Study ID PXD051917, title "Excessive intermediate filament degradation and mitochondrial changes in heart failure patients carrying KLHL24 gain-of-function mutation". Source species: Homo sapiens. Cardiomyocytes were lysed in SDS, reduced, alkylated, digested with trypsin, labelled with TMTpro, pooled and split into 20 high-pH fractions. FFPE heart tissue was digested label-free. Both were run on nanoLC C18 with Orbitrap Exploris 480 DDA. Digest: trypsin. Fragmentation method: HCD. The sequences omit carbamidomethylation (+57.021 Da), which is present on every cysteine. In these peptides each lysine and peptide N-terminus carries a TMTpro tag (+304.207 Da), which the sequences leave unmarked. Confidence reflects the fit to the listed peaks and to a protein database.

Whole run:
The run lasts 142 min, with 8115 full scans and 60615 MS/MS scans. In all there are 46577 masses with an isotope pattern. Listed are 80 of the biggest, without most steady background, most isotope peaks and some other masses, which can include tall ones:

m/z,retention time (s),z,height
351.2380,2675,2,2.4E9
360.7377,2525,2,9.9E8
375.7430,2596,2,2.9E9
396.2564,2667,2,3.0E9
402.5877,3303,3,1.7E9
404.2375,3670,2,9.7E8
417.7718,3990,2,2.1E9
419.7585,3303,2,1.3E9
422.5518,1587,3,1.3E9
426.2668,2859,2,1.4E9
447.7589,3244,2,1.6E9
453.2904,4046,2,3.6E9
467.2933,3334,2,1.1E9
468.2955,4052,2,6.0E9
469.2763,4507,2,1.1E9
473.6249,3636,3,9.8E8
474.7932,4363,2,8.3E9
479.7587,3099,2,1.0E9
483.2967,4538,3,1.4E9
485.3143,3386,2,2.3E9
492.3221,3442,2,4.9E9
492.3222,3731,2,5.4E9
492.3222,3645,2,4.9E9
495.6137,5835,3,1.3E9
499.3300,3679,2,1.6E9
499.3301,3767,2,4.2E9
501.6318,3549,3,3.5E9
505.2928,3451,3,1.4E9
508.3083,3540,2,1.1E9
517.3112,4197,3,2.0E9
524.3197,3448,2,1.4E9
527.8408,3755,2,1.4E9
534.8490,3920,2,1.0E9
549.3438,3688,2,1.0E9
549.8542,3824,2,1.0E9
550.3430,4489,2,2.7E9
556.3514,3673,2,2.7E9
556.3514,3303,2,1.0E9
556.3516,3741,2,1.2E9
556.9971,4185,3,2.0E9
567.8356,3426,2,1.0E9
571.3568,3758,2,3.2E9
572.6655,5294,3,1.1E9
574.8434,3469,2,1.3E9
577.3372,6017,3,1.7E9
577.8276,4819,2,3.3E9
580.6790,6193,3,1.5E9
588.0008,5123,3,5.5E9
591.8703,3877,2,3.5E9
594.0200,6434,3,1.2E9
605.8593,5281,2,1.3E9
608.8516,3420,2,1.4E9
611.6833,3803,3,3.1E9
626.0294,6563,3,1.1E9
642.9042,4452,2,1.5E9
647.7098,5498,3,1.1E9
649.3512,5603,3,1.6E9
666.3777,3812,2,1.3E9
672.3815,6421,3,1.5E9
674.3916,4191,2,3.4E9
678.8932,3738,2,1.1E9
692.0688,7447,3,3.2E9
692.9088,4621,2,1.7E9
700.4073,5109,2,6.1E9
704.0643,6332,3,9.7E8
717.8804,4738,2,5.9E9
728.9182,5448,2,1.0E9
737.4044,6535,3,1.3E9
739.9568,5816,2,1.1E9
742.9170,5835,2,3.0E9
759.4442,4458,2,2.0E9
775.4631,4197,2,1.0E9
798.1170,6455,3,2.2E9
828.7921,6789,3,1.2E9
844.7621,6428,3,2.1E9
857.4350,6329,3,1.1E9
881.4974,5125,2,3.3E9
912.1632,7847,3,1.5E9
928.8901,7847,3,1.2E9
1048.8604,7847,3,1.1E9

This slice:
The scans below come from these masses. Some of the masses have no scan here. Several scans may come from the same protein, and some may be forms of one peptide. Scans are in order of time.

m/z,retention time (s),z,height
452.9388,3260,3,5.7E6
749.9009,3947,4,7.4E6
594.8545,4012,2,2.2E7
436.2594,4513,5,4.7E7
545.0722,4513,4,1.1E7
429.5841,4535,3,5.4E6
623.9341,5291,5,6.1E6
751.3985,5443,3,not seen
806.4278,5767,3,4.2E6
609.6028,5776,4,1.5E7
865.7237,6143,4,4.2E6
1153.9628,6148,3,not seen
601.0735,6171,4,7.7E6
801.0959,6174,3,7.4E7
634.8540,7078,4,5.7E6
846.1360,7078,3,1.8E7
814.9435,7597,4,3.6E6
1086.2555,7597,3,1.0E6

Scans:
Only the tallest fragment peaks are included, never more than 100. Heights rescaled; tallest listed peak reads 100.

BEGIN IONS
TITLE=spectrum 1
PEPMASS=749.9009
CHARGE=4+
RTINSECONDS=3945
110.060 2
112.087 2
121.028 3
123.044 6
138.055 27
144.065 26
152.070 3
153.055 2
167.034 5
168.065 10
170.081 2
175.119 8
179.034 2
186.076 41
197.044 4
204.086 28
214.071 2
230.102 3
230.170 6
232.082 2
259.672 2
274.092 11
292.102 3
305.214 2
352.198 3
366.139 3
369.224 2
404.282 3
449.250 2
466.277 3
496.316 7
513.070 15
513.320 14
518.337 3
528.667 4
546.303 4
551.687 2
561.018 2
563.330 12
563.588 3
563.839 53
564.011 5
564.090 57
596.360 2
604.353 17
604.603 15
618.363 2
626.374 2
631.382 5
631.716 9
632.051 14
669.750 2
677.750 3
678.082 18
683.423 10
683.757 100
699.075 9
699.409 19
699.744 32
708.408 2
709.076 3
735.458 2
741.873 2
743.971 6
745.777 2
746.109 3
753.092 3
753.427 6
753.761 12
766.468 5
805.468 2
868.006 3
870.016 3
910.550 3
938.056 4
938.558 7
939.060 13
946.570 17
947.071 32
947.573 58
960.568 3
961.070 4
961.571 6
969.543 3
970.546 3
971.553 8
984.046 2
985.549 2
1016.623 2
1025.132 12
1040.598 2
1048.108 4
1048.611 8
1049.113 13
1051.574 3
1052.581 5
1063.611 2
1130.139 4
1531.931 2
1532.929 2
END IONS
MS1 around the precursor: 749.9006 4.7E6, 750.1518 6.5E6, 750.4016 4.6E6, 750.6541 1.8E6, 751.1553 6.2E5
Fragment ions: 175.12 [y1]; 369.22 [y3]; 466.28 [y4]; 563.33 [y5]; 1531.93 [y11]; 766.47 [y11^2+]; 518.34 [b2]; 259.67 [b2^2+]; 743.97 [b8^2+]; 496.32 [b8^3+]; 528.67 [b9^3+]; 561.02 [b10^3+]; 352.20 [y3-NH3]; 449.25 [y4-NH3]; 546.30 [y5-NH3]; 735.46 [b8-NH3^2+]; 138.06 [HexNAc fragment]; 144.07 [HexNAc fragment]; 168.07 [HexNAc-2H2O]; 186.08 [HexNAc-H2O]; 204.09 [HexNAc]; 274.09 [NeuAc-H2O]; 292.10 [NeuAc]; 366.14 [HexHexNAc]; 513.07 [Y0^4+]; 563.84 [Y1^4+]; 683.76 [Y0^3+]; 1025.13 [Y0^2+]; 112.09 [R-NH3 immonium]; 305.21 [intact tag]; 513.32 [Y0^4+ isotope]; 564.09 [Y1^4+ isotope]; 1532.93 [y11 isotope]
Leading candidate: GRPPKLT[+947.3230]QPPPPR, very likely
Protein: Discoidin, CUB and LCCL domain-containing protein 2 (DCBLD2, Q96PD2)

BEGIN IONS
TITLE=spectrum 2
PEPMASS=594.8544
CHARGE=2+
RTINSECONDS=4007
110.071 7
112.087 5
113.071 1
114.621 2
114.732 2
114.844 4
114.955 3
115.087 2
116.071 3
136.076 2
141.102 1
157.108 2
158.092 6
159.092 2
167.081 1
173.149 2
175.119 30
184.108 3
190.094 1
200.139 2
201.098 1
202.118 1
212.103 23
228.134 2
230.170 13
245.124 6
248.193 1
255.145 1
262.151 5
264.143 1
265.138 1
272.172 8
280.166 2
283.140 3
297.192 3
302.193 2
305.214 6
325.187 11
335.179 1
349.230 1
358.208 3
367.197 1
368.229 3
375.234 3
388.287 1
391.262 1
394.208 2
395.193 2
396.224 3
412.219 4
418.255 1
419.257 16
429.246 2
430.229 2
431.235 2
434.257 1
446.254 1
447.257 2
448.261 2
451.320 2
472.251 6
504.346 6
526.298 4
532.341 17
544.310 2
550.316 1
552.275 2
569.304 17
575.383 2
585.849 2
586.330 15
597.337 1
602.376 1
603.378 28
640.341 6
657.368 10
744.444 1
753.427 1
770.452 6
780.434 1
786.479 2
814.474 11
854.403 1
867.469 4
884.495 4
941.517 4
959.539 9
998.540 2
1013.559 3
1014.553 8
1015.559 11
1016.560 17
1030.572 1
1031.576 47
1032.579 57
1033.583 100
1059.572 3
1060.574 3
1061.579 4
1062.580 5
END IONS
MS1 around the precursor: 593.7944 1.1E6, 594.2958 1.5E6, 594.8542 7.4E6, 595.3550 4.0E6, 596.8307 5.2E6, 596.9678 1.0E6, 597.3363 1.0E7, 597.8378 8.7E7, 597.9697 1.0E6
Fragment ions: 175.12 [y1]; 262.15 [y2]; 375.23 [y3]; 586.33 [y5]; 657.37 [y6]; 770.45 [y7]; 419.26 [b1]; 532.34 [b2]; 603.38 [b3]; 814.47 [b5]; 157.11 [y1-H2O]; 158.09 [y1-NH3]; 245.12 [y2-NH3]; 358.21 [y3-NH3]; 472.25 [y4-NH3]; 569.30 [y5-NH3]; 640.34 [y6-NH3]; 753.43 [y7-NH3]; 391.26 [a1]; 504.35 [a2]; 575.38 [a3]; 786.48 [a5]; 585.85 [precursor-H2O^2+]; 283.14 [int(APN)]; 325.19 [int(PNI)]; 396.22 [int(IAPN)]; 412.22 [int(PNIS)]; 112.09 [R-NH3 immonium]; 305.21 [intact tag]
Leading candidate: NIAPNISR, near certain
Protein: Serrate RNA effector molecule homolog (SRRT, Q9BXP5)

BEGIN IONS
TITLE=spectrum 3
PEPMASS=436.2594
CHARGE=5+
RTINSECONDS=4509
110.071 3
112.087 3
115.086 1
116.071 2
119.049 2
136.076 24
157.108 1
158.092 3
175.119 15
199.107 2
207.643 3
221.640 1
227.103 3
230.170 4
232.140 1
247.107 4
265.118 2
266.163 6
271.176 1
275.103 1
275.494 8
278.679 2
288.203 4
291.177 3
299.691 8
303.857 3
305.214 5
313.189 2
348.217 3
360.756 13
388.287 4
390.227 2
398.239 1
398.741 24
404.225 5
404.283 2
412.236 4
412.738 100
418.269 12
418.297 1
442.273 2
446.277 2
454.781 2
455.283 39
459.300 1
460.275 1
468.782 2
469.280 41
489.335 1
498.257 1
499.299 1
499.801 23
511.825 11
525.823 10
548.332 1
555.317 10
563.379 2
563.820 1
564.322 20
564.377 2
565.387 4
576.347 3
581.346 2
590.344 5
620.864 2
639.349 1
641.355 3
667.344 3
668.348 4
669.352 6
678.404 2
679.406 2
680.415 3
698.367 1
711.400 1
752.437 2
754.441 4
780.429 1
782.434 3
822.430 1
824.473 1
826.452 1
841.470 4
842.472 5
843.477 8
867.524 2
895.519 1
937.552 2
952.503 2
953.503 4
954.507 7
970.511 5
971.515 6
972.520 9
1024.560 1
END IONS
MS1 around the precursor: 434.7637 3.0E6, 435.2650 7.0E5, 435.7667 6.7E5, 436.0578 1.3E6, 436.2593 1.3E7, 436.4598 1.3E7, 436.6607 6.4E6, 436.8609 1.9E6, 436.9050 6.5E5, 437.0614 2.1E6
Fragment ions: 175.12 [y1]; 288.20 [y2]; 360.76 [y3^2+]; 418.27 [y4^2+]; 499.80 [y5^2+]; 564.32 [y6^2+]; 620.86 [y7^2+]; 442.27 [b1]; 221.64 [b1^2+]; 299.69 [b2^2+]; 348.22 [b3^2+]; 824.47 [b4]; 412.74 [b4^2+]; 275.49 [b4^3+]; 937.55 [b5]; 469.28 [b5^2+]; 313.19 [b5^3+]; 525.82 [b6^2+]; 590.34 [b7^2+]; 157.11 [y1-H2O]; 158.09 [y1-NH3]; 271.18 [y2-NH3]; 555.32 [y6-H2O^2+]; 581.35 [b2-NH3]; 291.18 [b2-NH3^2+]; 678.40 [b3-NH3]; 404.23 [b4-NH3^2+]; 460.28 [b5-H2O^2+]; 199.11 [int(PE-CO)]; 227.10 [int(PE)]; 548.33 [int(DK)]; 711.40 [int(YDK)]; 110.07 [H immonium]; 112.09 [R-NH3 immonium]; 136.08 [Y immonium]; 305.21 [intact tag]
Leading candidate: HRPELIEYDKLR, near certain
Protein: Alpha-actinin-4 (ACTN4, O43707)

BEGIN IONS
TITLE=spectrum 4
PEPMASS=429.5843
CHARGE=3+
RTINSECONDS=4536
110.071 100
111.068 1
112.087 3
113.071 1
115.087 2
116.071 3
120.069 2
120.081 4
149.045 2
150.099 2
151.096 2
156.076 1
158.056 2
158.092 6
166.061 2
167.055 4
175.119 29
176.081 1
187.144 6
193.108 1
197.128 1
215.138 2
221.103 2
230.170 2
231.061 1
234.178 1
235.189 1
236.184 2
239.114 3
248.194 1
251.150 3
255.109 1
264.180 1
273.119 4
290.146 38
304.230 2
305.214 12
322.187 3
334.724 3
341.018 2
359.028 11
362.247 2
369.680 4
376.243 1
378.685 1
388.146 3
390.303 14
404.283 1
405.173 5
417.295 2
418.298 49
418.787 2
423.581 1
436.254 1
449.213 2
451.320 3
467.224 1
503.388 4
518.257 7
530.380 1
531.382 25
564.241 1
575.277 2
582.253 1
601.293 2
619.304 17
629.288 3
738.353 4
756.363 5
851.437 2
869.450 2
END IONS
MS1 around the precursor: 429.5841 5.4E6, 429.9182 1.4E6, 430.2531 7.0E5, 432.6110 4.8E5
Fragment ions: 175.12 [y1]; 290.15 [y2]; 405.17 [y3]; 518.26 [y4]; 619.30 [y5]; 756.36 [y6]; 378.69 [y6^2+]; 869.45 [y7]; 418.30 [b1]; 531.38 [b2]; 334.72 [b3^2+]; 158.09 [y1-NH3]; 273.12 [y2-NH3]; 388.15 [y3-NH3]; 601.29 [y5-H2O]; 738.35 [y6-H2O]; 369.68 [y6-H2O^2+]; 851.44 [y7-H2O]; 376.24 [b4-H2O^2+]; 390.30 [a1]; 503.39 [a2]; 423.58 [precursor-H2O^3+]; 187.14 [int(TL-CO)]; 197.13 [int(TL-H2O)]; 215.14 [int(TL)]; 221.10 [int(HT-H2O)]; 231.06 [int(DD)]; 239.11 [int(HT)]; 251.15 [int(IH)]; 467.22 [int(HTLD)]; 110.07 [H immonium]; 112.09 [R-NH3 immonium]; 305.21 [intact tag]
Leading candidate: LIHTLDDR, near certain
Protein: Serrate RNA effector molecule homolog (SRRT, Q9BXP5)

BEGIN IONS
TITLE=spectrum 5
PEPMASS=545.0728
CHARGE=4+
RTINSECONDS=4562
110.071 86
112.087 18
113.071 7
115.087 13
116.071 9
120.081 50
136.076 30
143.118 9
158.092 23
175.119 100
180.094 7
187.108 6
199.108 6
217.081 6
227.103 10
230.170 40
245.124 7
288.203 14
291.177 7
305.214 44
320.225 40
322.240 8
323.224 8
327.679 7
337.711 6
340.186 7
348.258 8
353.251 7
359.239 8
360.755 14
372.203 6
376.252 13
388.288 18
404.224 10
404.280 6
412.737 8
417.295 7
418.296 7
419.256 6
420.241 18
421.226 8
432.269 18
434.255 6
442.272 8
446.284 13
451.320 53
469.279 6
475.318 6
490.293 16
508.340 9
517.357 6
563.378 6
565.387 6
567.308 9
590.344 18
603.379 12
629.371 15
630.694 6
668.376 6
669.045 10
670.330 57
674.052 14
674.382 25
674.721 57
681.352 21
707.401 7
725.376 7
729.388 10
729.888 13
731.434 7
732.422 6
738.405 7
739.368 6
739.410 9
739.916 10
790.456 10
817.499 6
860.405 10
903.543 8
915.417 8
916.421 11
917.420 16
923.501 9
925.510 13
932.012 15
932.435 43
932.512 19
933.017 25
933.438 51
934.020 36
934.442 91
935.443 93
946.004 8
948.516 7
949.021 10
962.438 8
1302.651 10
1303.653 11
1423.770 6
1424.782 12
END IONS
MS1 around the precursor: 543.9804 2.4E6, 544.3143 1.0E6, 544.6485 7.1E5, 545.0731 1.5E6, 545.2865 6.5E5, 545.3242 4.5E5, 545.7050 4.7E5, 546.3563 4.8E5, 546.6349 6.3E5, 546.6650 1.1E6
The same neutral mass as scan 3, in a different charge state. Recurring here: that scan's b1, b4^2+, b5^2+, b7^2+, y1, y2 and y3^2+.
Fragment ions: 175.12 [y1]; 288.20 [y2]; 360.76 [y3^2+]; 790.46 [y10^2+]; 442.27 [b1]; 412.74 [b4^2+]; 469.28 [b5^2+]; 590.34 [b7^2+]; 729.39 [b9^2+]; 630.69 [b10^3+]; 158.09 [y1-NH3]; 291.18 [b2-NH3^2+]; 404.22 [b4-NH3^2+]; 340.19 [int(PEL)]; 110.07 [H immonium]; 112.09 [R-NH3 immonium]; 136.08 [Y immonium]; 305.21 [intact tag]; 729.89 [b9^2+ isotope]
Leading candidate: HRPELIEYDKLR, near certain
Protein: Alpha-actinin-4 (ACTN4, O43707)

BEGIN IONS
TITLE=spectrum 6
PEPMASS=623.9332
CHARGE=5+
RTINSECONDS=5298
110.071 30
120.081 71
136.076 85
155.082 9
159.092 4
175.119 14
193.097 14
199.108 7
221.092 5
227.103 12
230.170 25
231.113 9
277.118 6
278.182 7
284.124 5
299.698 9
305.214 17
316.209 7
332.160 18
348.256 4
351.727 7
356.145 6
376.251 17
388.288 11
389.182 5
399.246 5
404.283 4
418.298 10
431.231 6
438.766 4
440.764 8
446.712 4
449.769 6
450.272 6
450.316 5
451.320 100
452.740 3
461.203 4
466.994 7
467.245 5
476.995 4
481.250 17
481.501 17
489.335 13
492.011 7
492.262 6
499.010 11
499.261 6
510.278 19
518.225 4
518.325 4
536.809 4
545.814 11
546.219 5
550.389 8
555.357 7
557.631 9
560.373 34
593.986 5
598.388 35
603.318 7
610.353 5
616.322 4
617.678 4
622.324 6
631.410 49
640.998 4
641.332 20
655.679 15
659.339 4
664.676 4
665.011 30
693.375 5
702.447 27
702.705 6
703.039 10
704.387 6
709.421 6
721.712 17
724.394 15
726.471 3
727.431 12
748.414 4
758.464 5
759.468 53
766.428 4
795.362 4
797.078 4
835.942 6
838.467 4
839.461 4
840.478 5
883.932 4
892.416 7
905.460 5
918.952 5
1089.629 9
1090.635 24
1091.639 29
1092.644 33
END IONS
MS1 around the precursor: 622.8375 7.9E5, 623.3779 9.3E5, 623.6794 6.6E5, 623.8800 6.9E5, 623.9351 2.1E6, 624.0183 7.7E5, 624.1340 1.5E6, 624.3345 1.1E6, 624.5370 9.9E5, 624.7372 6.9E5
Fragment ions: 451.32 [y1]; 598.39 [y2]; 299.70 [y2^2+]; 727.43 [y3]; 376.25 [b1]; 610.35 [b3]; 724.39 [b4]; 431.23 [b5^2+]; 835.94 [b9^2+]; 557.63 [b9^3+]; 603.32 [b10^3+]; 622.32 [b11^3+]; 641.33 [b12^3+]; 665.01 [b13^3+]; 702.71 [b14^3+]; 721.71 [b15^3+]; 797.08 [b17^3+]; 709.42 [y3-H2O]; 838.47 [y4-H2O]; 348.26 [a1]; 284.12 [int(GPE)]; 356.15 [int(PEE)]; 110.07 [H immonium]; 120.08 [F immonium]; 305.21 [intact tag]; 703.04 [b14^3+ isotope]
Leading candidate: ASFNHFDKDHGGALGPEEFK, near certain
Protein: Alpha-actinin-4 (ACTN4, O43707)

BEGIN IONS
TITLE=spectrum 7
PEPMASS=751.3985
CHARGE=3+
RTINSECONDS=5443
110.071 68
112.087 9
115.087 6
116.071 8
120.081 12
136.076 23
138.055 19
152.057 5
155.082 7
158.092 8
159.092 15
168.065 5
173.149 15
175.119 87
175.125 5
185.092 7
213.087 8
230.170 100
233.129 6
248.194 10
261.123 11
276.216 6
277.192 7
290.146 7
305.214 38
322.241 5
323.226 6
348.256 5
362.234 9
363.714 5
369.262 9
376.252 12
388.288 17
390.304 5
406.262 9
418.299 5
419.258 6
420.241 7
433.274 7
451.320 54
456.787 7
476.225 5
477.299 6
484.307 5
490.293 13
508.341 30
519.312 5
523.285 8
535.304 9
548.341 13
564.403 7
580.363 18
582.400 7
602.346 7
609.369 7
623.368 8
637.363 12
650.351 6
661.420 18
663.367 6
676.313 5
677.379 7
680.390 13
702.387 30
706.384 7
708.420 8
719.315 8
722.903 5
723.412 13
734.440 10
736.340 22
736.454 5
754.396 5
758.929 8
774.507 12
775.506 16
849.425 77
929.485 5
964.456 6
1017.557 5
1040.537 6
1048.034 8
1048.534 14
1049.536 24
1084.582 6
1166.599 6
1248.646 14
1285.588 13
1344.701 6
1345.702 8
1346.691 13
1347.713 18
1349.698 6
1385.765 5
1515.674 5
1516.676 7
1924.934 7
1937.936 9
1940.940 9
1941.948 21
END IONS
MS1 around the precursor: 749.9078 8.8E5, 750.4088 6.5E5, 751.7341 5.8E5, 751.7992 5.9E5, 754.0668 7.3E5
Fragment ions: 175.12 [y1]; 290.15 [y2]; 476.23 [y3]; 736.34 [y5]; 849.43 [y6]; 964.46 [y7]; 1285.59 [y10]; 1515.67 [y12]; 369.26 [b1^2+]; 484.31 [b3^2+]; 702.39 [b7^2+]; 758.93 [b8^2+]; 158.09 [y1-NH3]; 719.32 [y5-NH3]; 1385.77 [b7-H2O]; 112.09 [R-NH3 immonium]; 136.08 [Y immonium]; 159.09 [W immonium]; 305.21 [intact tag]; 1516.68 [y12 isotope]
Leading candidate: KTEGTYDLPYWDR, near certain
Protein: Discoidin, CUB and LCCL domain-containing protein 2 (DCBLD2, Q96PD2)

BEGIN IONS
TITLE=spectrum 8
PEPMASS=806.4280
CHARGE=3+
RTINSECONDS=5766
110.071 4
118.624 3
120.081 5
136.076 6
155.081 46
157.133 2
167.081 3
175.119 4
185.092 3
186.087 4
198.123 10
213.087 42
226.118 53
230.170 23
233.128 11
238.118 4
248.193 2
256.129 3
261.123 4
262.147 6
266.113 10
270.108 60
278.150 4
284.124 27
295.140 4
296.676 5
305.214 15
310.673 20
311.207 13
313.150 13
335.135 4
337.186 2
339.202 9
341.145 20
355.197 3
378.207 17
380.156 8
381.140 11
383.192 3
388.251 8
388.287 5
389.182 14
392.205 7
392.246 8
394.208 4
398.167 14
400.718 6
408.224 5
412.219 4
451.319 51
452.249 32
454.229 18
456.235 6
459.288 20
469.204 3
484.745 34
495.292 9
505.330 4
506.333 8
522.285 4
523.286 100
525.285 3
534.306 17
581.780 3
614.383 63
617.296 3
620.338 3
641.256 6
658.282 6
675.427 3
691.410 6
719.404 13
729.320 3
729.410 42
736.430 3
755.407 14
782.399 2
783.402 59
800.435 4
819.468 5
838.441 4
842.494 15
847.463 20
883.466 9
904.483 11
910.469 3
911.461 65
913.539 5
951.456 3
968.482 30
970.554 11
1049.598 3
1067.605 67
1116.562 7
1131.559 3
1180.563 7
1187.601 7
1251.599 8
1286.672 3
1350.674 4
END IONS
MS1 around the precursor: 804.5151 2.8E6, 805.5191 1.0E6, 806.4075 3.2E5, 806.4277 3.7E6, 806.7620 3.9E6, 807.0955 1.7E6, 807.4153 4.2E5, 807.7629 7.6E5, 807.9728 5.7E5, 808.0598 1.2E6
Fragment ions: 451.32 [y1]; 614.38 [y2]; 729.41 [y3]; 842.49 [y4]; 913.54 [y5]; 970.55 [y6]; 1067.61 [y7]; 534.31 [y7^2+]; 452.25 [b1]; 523.29 [b2]; 620.34 [b3]; 783.40 [b4]; 911.46 [b5]; 968.48 [b6]; 1180.56 [b8]; 1251.60 [b9]; 1350.67 [b10]; 1049.60 [y7-H2O]; 459.29 [b2-CH4SO]; 719.40 [b4-CH4SO]; 847.46 [b5-CH4SO]; 904.48 [b6-CH4SO]; 951.46 [b6-NH3]; 1116.56 [b8-CH4SO]; 1187.60 [b9-CH4SO]; 1286.67 [b10-CH4SO]; 495.29 [a2]; 755.41 [a4]; 883.47 [a5]; 155.08 [int(GP)]; 185.09 [int(PD-CO)]; 186.09 [int(QG)]; 213.09 [int(PD)]; 226.12 [int(PGA)]; 233.13 [int(PY-CO)]; 261.12 [int(PY)]; 270.11 [int(GPD)]; 284.12 [int(PDA)]; 339.20 [int(PGAL)]; 341.15 [int(GPDA)]; 383.19 [int(PDAV)]; 389.18 [int(PYQ)]; 398.17 [int(QGPD)]; 454.23 [int(PGALD)]; 617.30 [int(PGALDY)]; 658.28 [int(PYQGPD)]; 136.08 [Y immonium]; 305.21 [intact tag]
Leading candidate: M[+15.9949]APYQGPDAVPGALDYK, near certain
Protein: Alpha-actinin-4 (ACTN4, O43707)

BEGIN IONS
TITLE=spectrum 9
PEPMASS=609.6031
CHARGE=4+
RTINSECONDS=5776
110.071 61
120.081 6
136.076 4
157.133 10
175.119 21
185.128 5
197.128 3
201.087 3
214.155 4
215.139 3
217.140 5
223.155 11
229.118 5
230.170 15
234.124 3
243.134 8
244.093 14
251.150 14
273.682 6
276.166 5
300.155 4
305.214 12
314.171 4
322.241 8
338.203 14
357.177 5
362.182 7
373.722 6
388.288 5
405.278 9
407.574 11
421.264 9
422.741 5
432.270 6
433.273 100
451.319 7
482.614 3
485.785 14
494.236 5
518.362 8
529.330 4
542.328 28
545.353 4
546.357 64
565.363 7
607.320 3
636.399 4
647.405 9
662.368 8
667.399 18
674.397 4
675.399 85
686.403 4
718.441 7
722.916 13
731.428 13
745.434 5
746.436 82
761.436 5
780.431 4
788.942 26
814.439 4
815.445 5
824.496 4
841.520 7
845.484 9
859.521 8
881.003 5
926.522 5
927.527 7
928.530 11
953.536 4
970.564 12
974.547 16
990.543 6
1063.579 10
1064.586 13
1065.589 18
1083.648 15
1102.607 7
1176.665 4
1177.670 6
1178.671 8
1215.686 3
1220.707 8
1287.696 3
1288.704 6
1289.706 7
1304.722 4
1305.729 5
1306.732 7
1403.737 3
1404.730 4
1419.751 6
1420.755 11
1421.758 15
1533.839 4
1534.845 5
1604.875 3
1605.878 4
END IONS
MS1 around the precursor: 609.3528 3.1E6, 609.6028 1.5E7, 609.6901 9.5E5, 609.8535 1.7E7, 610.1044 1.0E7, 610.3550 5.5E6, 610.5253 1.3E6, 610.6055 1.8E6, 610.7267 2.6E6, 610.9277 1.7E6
Fragment ions: 175.12 [y1]; 841.52 [y4]; 421.26 [y4^2+]; 970.56 [y5]; 485.79 [y5^2+]; 1083.65 [y6]; 542.33 [y6^2+]; 1220.71 [y7]; 407.57 [y7^3+]; 667.40 [y8^2+]; 731.43 [y9^2+]; 788.94 [y10^2+]; 845.48 [y11^2+]; 881.00 [y12^2+]; 433.27 [b1]; 546.36 [b2]; 675.40 [b3]; 746.44 [b4]; 859.52 [b5]; 974.55 [b6]; 1102.61 [b7]; 1215.69 [b8]; 824.50 [y4-NH3]; 953.54 [y5-NH3]; 722.92 [y9-NH3^2+]; 780.43 [y10-NH3^2+]; 529.33 [b2-NH3]; 405.28 [a1]; 518.36 [a2]; 647.41 [a3]; 718.44 [a4]; 157.13 [int(AI-CO)]; 185.13 [int(AI)]; 201.09 [int(EA)]; 215.14 [int(LE-CO)]; 223.16 [int(LH-CO)]; 229.12 [int(ID)]; 243.13 [int(LE)]; 244.09 [int(DQ)]; 251.15 [int(LH)]; 300.16 [int(AID)]; 314.17 [int(LEA)]; 357.18 [int(IDQ)]; 494.24 [int(DQLH)]; 110.07 [H immonium]; 136.08 [Y immonium]; 305.21 [intact tag]
Leading candidate: QLEAIDQLHLEYAKR, near certain
Protein: Alpha-actinin-4 (ACTN4, O43707)

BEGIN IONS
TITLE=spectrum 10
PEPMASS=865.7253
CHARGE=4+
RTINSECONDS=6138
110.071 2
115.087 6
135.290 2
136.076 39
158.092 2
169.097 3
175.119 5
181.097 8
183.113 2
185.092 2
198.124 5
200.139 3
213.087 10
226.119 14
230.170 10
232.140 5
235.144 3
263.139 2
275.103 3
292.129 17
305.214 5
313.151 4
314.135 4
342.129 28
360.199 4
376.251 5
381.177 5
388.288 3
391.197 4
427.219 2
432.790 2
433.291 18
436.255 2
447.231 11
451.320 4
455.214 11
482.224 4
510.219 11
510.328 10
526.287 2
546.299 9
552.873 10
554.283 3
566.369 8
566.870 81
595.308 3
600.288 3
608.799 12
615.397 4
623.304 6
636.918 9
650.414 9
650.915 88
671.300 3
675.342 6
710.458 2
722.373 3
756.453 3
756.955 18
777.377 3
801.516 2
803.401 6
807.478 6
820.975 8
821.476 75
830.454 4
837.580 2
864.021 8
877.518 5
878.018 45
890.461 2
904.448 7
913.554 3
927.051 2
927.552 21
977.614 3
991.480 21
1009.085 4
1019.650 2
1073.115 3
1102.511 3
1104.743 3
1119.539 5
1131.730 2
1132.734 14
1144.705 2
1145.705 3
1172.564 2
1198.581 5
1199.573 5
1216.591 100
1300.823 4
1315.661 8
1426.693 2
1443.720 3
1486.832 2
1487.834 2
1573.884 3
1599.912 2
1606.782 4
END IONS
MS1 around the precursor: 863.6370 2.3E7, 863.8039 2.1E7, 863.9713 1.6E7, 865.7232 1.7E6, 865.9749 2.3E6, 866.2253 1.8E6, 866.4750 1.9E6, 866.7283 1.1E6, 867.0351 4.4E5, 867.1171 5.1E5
Fragment ions: 175.12 [y1]; 232.14 [y2]; 360.20 [y4]; 447.23 [y5]; 546.30 [y6]; 675.34 [y7]; 803.40 [y8]; 904.45 [y9]; 991.48 [y10]; 1119.54 [y11]; 1216.59 [y12]; 608.80 [y12^2+]; 1315.66 [y13]; 1443.72 [y14]; 1606.78 [y15]; 376.25 [b1]; 433.29 [b3^2+]; 1019.65 [b5]; 510.33 [b5^2+]; 1132.73 [b6]; 566.87 [b6^2+]; 615.40 [b7^2+]; 1300.82 [b8]; 650.92 [b8^2+]; 756.96 [b10^2+]; 821.48 [b11^2+]; 878.02 [b12^2+]; 927.55 [b13^2+]; 1009.09 [b14^2+]; 1073.12 [b15^2+]; 158.09 [y1-NH3]; 1102.51 [y11-NH3]; 1198.58 [y12-H2O]; 1199.57 [y12-NH3]; 600.29 [y12-NH3^2+]; 1426.69 [y14-NH3]; 837.58 [a3]; 1104.74 [a6]; 169.10 [int(PA)]; 185.09 [int(PD-CO)]; 198.12 [int(PQ-CO)]; 213.09 [int(PD)]; 226.12 [int(PQ)]; 235.14 [int(VY-CO)]; 263.14 [int(VY)]; 292.13 [int(YQ)]; 313.15 [int(PQS)]; 342.13 [int(PDE)]; 381.18 [int(PAPD)]; 391.20 [int(VYQ)]; 436.26 [int(PGLPA)]; 455.21 [int(PDEL)]; 510.22 [int(PAPDE)]; 554.28 [int(PDELV)]; 623.30 [int(PAPDEL)]; 671.30 [int(PQSTQE)]; 136.08 [Y immonium]; 305.21 [intact tag]
Leading candidate: AGKPGLPAPDELVYQVPQSTQEVSGAGR, near certain
Protein: Discoidin, CUB and LCCL domain-containing protein 2 (DCBLD2, Q96PD2)

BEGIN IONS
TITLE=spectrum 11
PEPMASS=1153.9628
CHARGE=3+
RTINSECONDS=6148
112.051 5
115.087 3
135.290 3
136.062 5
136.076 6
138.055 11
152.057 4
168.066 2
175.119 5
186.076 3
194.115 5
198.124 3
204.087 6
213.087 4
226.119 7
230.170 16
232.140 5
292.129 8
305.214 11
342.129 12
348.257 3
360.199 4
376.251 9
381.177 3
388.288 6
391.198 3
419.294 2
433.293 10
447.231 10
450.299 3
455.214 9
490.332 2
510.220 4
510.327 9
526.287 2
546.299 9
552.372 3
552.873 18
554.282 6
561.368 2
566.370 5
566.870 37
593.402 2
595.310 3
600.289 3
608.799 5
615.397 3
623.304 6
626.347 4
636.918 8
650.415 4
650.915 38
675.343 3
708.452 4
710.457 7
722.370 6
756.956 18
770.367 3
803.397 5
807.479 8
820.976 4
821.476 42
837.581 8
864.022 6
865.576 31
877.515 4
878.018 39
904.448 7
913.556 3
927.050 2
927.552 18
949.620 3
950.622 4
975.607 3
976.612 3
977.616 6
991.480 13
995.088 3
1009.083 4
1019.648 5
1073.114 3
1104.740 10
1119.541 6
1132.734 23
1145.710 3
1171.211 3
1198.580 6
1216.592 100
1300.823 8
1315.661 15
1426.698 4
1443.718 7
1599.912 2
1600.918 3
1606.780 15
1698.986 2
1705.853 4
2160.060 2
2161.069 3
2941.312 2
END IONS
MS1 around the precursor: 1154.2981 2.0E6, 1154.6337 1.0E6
The same neutral mass as scan 10, at another charge and at about the same time. Recurring here: that scan's y9, y10, y11, y12, y12^2+, y13, y14 and y15.
Fragment ions: 175.12 [y1]; 232.14 [y2]; 360.20 [y4]; 447.23 [y5]; 546.30 [y6]; 675.34 [y7]; 803.40 [y8]; 904.45 [y9]; 991.48 [y10]; 1119.54 [y11]; 1216.59 [y12]; 608.80 [y12^2+]; 1315.66 [y13]; 1443.72 [y14]; 722.37 [y14^2+]; 1606.78 [y15]; 1705.85 [y16]; 2160.06 [y20]; 376.25 [b1]; 865.58 [b3]; 433.29 [b3^2+]; 1019.65 [b5]; 510.33 [b5^2+]; 1132.73 [b6]; 566.87 [b6^2+]; 615.40 [b7^2+]; 1300.82 [b8]; 650.92 [b8^2+]; 756.96 [b10^2+]; 821.48 [b11^2+]; 878.02 [b12^2+]; 927.55 [b13^2+]; 1009.08 [b14^2+]; 1073.11 [b15^2+]; 1198.58 [y12-H2O]; 600.29 [y12-NH3^2+]; 1426.70 [y14-NH3]; 348.26 [a1]; 837.58 [a3]; 1104.74 [a6]; 198.12 [int(PQ-CO)]; 213.09 [int(PD)]; 226.12 [int(PQ)]; 292.13 [int(YQ)]; 342.13 [int(PDE)]; 381.18 [int(PAPD)]; 391.20 [int(VYQ)]; 455.21 [int(PDEL)]; 490.33 [int(GK)]; 510.22 [int(PAPDE)]; 554.28 [int(PDELV)]; 623.30 [int(PAPDEL)]; 136.08 [Y immonium]; 305.21 [intact tag]; 2161.07 [y20 isotope]
Leading candidate: AGKPGLPAPDELVYQVPQSTQEVSGAGR, near certain
Protein: Discoidin, CUB and LCCL domain-containing protein 2 (DCBLD2, Q96PD2)

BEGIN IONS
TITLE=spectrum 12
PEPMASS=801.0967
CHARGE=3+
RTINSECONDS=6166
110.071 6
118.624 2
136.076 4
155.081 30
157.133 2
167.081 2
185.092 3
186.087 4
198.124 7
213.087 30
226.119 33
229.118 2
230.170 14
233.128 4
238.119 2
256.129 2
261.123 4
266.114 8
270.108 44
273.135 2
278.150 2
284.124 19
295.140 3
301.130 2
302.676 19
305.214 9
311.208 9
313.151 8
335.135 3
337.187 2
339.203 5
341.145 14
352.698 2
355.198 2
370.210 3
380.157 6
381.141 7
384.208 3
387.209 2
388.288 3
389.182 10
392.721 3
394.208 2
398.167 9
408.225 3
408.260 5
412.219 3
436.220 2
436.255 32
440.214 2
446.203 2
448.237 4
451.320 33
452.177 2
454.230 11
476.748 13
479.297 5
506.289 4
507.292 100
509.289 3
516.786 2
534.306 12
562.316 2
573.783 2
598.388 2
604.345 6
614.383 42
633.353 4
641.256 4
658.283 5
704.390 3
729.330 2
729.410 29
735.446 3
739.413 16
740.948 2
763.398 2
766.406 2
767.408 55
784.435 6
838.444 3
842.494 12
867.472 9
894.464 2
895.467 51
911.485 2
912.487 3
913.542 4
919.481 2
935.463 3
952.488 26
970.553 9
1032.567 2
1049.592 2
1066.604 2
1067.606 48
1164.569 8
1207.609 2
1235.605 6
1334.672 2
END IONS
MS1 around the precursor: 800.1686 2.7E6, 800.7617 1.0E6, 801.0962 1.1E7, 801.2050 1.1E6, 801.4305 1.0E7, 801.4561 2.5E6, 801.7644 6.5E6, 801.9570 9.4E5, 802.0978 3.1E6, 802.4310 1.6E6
Relative to scan 8, this peptide measures about 15.99 Da lighter. Recurring here: that scan's y1, y2, y3, y4, y6, y7 and y7^2+. Shifted by that mass: scan 8's b1 to 436.26, b2 to 507.29, b3 to 604.35, b4 to 767.41, b5 to 895.47.
Fragment ions: 451.32 [y1]; 614.38 [y2]; 729.41 [y3]; 842.49 [y4]; 970.55 [y6]; 1067.61 [y7]; 534.31 [y7^2+]; 436.26 [b1]; 507.29 [b2]; 604.35 [b3]; 767.41 [b4]; 895.47 [b5]; 952.49 [b6]; 1164.57 [b8]; 1235.61 [b9]; 1334.67 [b10]; 1049.59 [y7-H2O]; 935.46 [b6-NH3]; 408.26 [a1]; 479.30 [a2]; 739.41 [a4]; 867.47 [a5]; 1207.61 [a9]; 155.08 [int(GP)]; 185.09 [int(PD-CO)]; 186.09 [int(QG)]; 213.09 [int(PD)]; 226.12 [int(PGA)]; 229.12 [int(LD)]; 233.13 [int(PY-CO)]; 261.12 [int(PY)]; 270.11 [int(GPD)]; 284.12 [int(PDA)]; 339.20 [int(PGAL)]; 341.15 [int(GPDA)]; 389.18 [int(PYQ)]; 398.17 [int(QGPD)]; 446.20 [int(PYQG)]; 454.23 [int(PGALD)]; 658.28 [int(PYQGPD)]; 136.08 [Y immonium]; 305.21 [intact tag]
Leading candidate: MAPYQGPDAVPGALDYK, near certain
Protein: Alpha-actinin-4 (ACTN4, O43707)
Another precursor seems to contribute: GEAAASQLILYHYPELKEEK (4+), giving 562.32 [b3]; 633.35 [b4]; 704.39 [b5]; 919.48 [b7]; 1032.57 [b8]

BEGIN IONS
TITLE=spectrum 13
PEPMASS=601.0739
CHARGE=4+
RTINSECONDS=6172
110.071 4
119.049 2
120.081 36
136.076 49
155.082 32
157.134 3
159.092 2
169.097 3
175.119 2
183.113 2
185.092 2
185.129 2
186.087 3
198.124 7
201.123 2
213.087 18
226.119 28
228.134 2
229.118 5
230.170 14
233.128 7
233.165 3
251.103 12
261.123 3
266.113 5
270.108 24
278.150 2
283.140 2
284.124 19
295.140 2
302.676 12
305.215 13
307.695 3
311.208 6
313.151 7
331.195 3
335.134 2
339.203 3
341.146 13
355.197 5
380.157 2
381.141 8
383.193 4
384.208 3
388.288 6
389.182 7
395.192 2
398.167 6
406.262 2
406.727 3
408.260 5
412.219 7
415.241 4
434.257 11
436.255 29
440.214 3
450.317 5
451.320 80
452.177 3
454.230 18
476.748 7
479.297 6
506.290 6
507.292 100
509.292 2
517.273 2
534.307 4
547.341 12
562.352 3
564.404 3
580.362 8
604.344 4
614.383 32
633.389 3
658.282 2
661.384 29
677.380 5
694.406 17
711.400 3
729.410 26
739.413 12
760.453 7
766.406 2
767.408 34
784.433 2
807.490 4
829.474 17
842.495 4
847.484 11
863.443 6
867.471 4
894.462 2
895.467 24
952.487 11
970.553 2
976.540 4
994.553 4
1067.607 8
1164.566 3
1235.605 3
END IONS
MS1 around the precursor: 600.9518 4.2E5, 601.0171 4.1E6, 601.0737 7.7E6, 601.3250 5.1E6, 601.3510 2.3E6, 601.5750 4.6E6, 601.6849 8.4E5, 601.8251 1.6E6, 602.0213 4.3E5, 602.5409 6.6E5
Same neutral mass as scan 12, in a different charge state and at about the same time. Recurring here: that scan's b9, y1, y2, y3, y4, y6, y7 and y7^2+.
Fragment ions: 451.32 [y1]; 614.38 [y2]; 307.70 [y2^2+]; 729.41 [y3]; 842.50 [y4]; 970.55 [y6]; 1067.61 [y7]; 534.31 [y7^2+]; 436.26 [b1]; 507.29 [b2]; 604.34 [b3]; 767.41 [b4]; 895.47 [b5]; 952.49 [b6]; 1164.57 [b8]; 1235.61 [b9]; 711.40 [y3-H2O]; 408.26 [a1]; 479.30 [a2]; 739.41 [a4]; 867.47 [a5]; 155.08 [int(GP)]; 157.13 [int(AL-CO)]; 169.10 [int(AP)]; 185.09 [int(PD-CO)]; 185.13 [int(AL)]; 186.09 [int(QG)]; 201.12 [int(LD-CO)]; 213.09 [int(PD)]; 226.12 [int(PGA)]; 229.12 [int(LD)]; 233.13 [int(PY-CO)]; 261.12 [int(PY)]; 270.11 [int(GPD)]; 283.14 [int(QGP)]; 284.12 [int(PDA)]; 339.20 [int(PGAL)]; 341.15 [int(GPDA)]; 383.19 [int(PDAV)]; 389.18 [int(PYQ)]; 398.17 [int(QGPD)]; 454.23 [int(PGALD)]; 658.28 [int(PYQGPD)]; 136.08 [Y immonium]; 305.22 [intact tag]
Leading candidate: MAPYQGPDAVPGALDYK, near certain
Protein: Alpha-actinin-4 (ACTN4, O43707)
Another precursor seems to contribute: ELNVSFINEK (3+), giving 547.34 [b2]; 580.36 [y2]; 661.38 [b3]; 694.41 [y3]; 760.45 [b4]; 807.49 [y4]; 847.48 [b5]; 994.55 [b6]

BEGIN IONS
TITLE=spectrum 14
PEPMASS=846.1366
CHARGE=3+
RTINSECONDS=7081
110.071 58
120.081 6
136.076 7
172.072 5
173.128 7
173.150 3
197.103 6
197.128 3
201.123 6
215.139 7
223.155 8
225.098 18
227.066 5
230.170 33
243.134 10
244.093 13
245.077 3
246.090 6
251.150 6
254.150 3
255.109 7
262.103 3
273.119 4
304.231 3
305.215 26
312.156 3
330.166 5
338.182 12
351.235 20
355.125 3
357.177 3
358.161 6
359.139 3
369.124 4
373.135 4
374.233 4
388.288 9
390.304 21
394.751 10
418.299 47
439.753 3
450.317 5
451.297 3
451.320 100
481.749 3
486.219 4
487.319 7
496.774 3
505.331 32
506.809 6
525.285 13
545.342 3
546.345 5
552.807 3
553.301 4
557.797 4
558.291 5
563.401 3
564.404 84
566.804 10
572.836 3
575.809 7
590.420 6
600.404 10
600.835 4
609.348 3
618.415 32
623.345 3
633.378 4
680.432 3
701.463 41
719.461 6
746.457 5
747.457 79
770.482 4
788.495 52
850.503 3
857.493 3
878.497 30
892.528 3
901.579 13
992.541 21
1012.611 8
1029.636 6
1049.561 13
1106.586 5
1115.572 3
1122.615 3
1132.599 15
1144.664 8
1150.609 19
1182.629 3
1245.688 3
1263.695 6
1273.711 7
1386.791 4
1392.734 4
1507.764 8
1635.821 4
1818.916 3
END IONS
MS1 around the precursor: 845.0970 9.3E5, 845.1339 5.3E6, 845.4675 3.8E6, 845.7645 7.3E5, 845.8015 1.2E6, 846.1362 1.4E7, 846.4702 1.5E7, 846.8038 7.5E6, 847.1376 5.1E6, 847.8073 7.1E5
Fragment ions: 451.32 [y1]; 564.40 [y2]; 701.46 [y3]; 351.24 [y3^2+]; 788.50 [y4]; 394.75 [y4^2+]; 901.58 [y5]; 451.30 [y5^2+]; 1029.64 [y6]; 1144.66 [y7]; 572.84 [y7^2+]; 1273.71 [y8]; 1386.79 [y9]; 418.30 [b1]; 505.33 [b2]; 618.42 [b3]; 747.46 [b4]; 878.50 [b5]; 992.54 [b6]; 1049.56 [b7]; 1150.61 [b8]; 1263.70 [b9]; 1392.73 [b10]; 1507.76 [b11]; 1635.82 [b12]; 770.48 [y4-H2O]; 1012.61 [y6-NH3]; 506.81 [y6-NH3^2+]; 487.32 [b2-H2O]; 600.40 [b3-H2O]; 1132.60 [b8-H2O]; 1245.69 [b9-H2O]; 1818.92 [b14-NH3]; 390.30 [a1]; 590.42 [a3]; 719.46 [a4]; 850.50 [a5]; 1122.62 [a8]; 172.07 [int(NG)]; 173.13 [int(SI-CO)]; 197.10 [int(SH-CO)]; 197.13 [int(TL-H2O)]; 201.12 [int(SI)]; 215.14 [int(TL)]; 223.16 [int(HL-CO)]; 225.10 [int(SH)]; 227.07 [int(ED-H2O)]; 243.13 [int(IE)]; 244.09 [int(DQ)]; 245.08 [int(ED)]; 246.09 [int(MN)]; 251.15 [int(HL)]; 255.11 [int(NGT-H2O)]; 273.12 [int(NGT)]; 312.16 [int(SIE-H2O)]; 330.17 [int(SIE)]; 338.18 [int(LSH)]; 355.13 [int(EDQ-H2O)]; 357.18 [int(DQL)]; 358.16 [int(LED)]; 373.14 [int(EDQ)]; 486.22 [int(LEDQ)]; 110.07 [H immonium]; 305.22 [intact tag]
Leading candidate: ISIEMNGTLEDQLSHLK, near certain
Protein: Alpha-actinin-4 (ACTN4, O43707)

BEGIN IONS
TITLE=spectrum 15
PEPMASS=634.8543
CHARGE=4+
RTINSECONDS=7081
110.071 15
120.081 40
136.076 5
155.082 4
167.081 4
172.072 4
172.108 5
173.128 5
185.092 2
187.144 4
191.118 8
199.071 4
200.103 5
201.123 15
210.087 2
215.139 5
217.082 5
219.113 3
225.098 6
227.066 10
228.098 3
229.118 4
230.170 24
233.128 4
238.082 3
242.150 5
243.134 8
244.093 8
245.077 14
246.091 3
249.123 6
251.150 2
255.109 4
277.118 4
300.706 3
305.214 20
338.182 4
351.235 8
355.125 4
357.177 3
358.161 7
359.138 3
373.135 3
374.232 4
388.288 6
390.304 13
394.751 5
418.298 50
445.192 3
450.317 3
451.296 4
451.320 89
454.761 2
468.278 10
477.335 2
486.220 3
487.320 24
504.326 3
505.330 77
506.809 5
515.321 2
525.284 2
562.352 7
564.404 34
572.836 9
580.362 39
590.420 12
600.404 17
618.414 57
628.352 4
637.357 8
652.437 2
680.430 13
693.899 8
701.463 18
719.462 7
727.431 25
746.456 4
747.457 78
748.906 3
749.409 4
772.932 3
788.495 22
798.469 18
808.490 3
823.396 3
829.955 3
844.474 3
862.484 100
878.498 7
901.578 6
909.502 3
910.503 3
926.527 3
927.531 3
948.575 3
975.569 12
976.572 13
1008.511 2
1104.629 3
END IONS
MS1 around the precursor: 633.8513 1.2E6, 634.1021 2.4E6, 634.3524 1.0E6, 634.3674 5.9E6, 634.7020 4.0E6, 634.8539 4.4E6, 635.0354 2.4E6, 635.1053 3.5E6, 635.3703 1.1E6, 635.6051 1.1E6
Same neutral mass as scan 14, at another charge and at about the same time. Recurring here: that scan's y2, y3, y3^2+, y4, y4^2+, y5, y5^2+ and y7^2+.
Fragment ions: 451.32 [y1]; 564.40 [y2]; 701.46 [y3]; 351.24 [y3^2+]; 788.50 [y4]; 394.75 [y4^2+]; 901.58 [y5]; 451.30 [y5^2+]; 515.32 [y6^2+]; 572.84 [y7^2+]; 637.36 [y8^2+]; 693.90 [y9^2+]; 772.93 [y11^2+]; 829.96 [y12^2+]; 418.30 [b1]; 505.33 [b2]; 618.41 [b3]; 747.46 [b4]; 878.50 [b5]; 506.81 [y6-NH3^2+]; 628.35 [y8-H2O^2+]; 487.32 [b2-H2O]; 600.40 [b3-H2O]; 390.30 [a1]; 477.34 [a2]; 590.42 [a3]; 719.46 [a4]; 172.07 [int(NG)]; 173.13 [int(SI-CO)]; 187.14 [int(TL-CO)]; 201.12 [int(SI)]; 215.14 [int(TL)]; 217.08 [int(ED-CO)]; 225.10 [int(SH)]; 227.07 [int(ED-H2O)]; 242.15 [int(QL)]; 243.13 [int(IE)]; 244.09 [int(DQ)]; 245.08 [int(ED)]; 246.09 [int(MN)]; 251.15 [int(HL)]; 338.18 [int(LSH)]; 355.13 [int(EDQ-H2O)]; 357.18 [int(DQL)]; 358.16 [int(LED)]; 373.14 [int(EDQ)]; 486.22 [int(LEDQ)]; 110.07 [H immonium]; 305.21 [intact tag]
Leading candidate: ISIEMNGTLEDQLSHLK, near certain
Protein: Alpha-actinin-4 (ACTN4, O43707)

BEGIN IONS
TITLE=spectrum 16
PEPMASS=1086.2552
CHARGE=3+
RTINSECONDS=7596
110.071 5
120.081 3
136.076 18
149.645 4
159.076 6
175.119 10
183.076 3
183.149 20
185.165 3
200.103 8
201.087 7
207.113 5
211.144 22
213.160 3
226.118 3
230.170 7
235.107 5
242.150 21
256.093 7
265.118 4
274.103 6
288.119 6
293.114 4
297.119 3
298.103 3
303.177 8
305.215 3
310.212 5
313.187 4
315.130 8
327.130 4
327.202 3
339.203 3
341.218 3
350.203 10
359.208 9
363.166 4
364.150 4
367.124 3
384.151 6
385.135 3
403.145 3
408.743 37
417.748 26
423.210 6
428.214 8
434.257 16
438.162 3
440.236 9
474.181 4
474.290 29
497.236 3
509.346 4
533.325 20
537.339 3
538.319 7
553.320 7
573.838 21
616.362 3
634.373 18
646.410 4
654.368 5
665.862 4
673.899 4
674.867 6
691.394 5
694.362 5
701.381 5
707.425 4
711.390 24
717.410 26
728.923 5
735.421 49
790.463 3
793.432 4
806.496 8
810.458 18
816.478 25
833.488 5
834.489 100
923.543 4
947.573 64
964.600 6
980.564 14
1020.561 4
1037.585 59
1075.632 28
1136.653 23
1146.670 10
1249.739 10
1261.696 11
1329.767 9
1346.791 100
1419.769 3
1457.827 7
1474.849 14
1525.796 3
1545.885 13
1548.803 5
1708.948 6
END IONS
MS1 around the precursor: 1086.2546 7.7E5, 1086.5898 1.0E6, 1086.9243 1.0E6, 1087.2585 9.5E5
Fragment ions: 175.12 [y1]; 303.18 [y2]; 440.24 [y3]; 553.32 [y4]; 654.37 [y5]; 711.39 [y6]; 810.46 [y7]; 923.54 [y8]; 980.56 [y9]; 1037.59 [y10]; 1136.65 [y11]; 1249.74 [y12]; 1346.79 [y13]; 673.90 [y13^2+]; 1474.85 [y14]; 1545.89 [y15]; 1708.95 [y16]; 434.26 [b1]; 533.33 [b2]; 634.37 [b3]; 735.42 [b4]; 834.49 [b5]; 947.57 [b6]; 1075.63 [b7]; 1146.67 [b8]; 1261.70 [b9]; 1419.77 [b11]; 1548.80 [b12]; 423.21 [y3-NH3]; 694.36 [y6-NH3]; 793.43 [y7-NH3]; 1020.56 [y10-NH3]; 1329.77 [y13-NH3]; 1457.83 [y14-NH3]; 728.92 [y14-H2O^2+]; 616.36 [b3-H2O]; 717.41 [b4-H2O]; 816.48 [b5-H2O]; 707.43 [a4]; 806.50 [a5]; 159.08 [int(SA)]; 183.08 [int(AE-H2O)]; 183.15 [int(PL-CO)]; 185.17 [int(VL-CO)]; 200.10 [int(QA)]; 201.09 [int(AE)]; 207.11 [int(YA-CO)]; 211.14 [int(PL)]; 213.16 [int(VL)]; 226.12 [int(QP)]; 235.11 [int(YA)]; 242.15 [int(LQ)]; 256.09 [int(ADS-H2O)]; 265.12 [int(EY-CO)]; 274.10 [int(ADS)]; 288.12 [int(SAE)]; 293.11 [int(EY)]; 310.21 [int(PLV)]; 313.19 [int(LQA)]; 315.13 [int(QAD)]; 327.20 [int(LVGG)]; 339.20 [int(QPL)]; 341.22 [int(VLQ)]; 363.17 [int(YAQ)]; 364.15 [int(AEY)]; 403.15 [int(DSAE)]; 428.21 [int(LQAD)]; 537.34 [int(PLVGGI)]; 110.07 [H immonium]; 136.08 [Y immonium]; 305.22 [intact tag]
Leading candidate: EVTTVLQADSAEYAQPLVGGIVGTLHQR, near certain
Protein: Discoidin, CUB and LCCL domain-containing protein 2 (DCBLD2, Q96PD2)

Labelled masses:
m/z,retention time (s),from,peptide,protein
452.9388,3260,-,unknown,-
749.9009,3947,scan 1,GRPPKLT[+947.3230]QPPPPR,DCBLD2
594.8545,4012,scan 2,NIAPNISR,SRRT
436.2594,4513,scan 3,HRPELIEYDKLR,ACTN4
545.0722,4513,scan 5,HRPELIEYDKLR,ACTN4
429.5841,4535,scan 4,LIHTLDDR,SRRT
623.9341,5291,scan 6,ASFNHFDKDHGGALGPEEFK,ACTN4
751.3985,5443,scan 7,KTEGTYDLPYWDR,DCBLD2
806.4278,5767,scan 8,M[+15.9949]APYQGPDAVPGALDYK,ACTN4
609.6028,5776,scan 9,QLEAIDQLHLEYAKR,ACTN4
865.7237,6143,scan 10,AGKPGLPAPDELVYQVPQSTQEVSGAGR,DCBLD2
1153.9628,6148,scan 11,AGKPGLPAPDELVYQVPQSTQEVSGAGR,DCBLD2
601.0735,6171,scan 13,MAPYQGPDAVPGALDYK,ACTN4
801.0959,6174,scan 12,MAPYQGPDAVPGALDYK,ACTN4
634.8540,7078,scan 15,ISIEMNGTLEDQLSHLK,ACTN4
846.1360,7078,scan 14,ISIEMNGTLEDQLSHLK,ACTN4
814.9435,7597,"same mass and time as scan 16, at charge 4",EVTTVLQADSAEYAQPLVGGIVGTLHQR,DCBLD2
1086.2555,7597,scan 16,EVTTVLQADSAEYAQPLVGGIVGTLHQR,DCBLD2

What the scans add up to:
- Scans 1, 7, 10, 11 and 16: 4 peptides of Discoidin, CUB and LCCL domain-containing protein 2 (DCBLD2, Q96PD2). These scans cover residues 455-467, 560-572, 609-636 and 737-764 of its 775 residues.
- Scans 2 and 4: 2 peptides of Serrate RNA effector molecule homolog (SRRT, Q9BXP5). These scans cover residues 427-434 and 527-534 of its 876 residues.
- Scans 3, 5, 6, 8, 9, 12, 13, 14 and 15: 5 peptides of Alpha-actinin-4 (ACTN4, O43707). These scans cover residues 205-216, 522-536, 675-691, 772-791 and 883-899 of its 911 residues.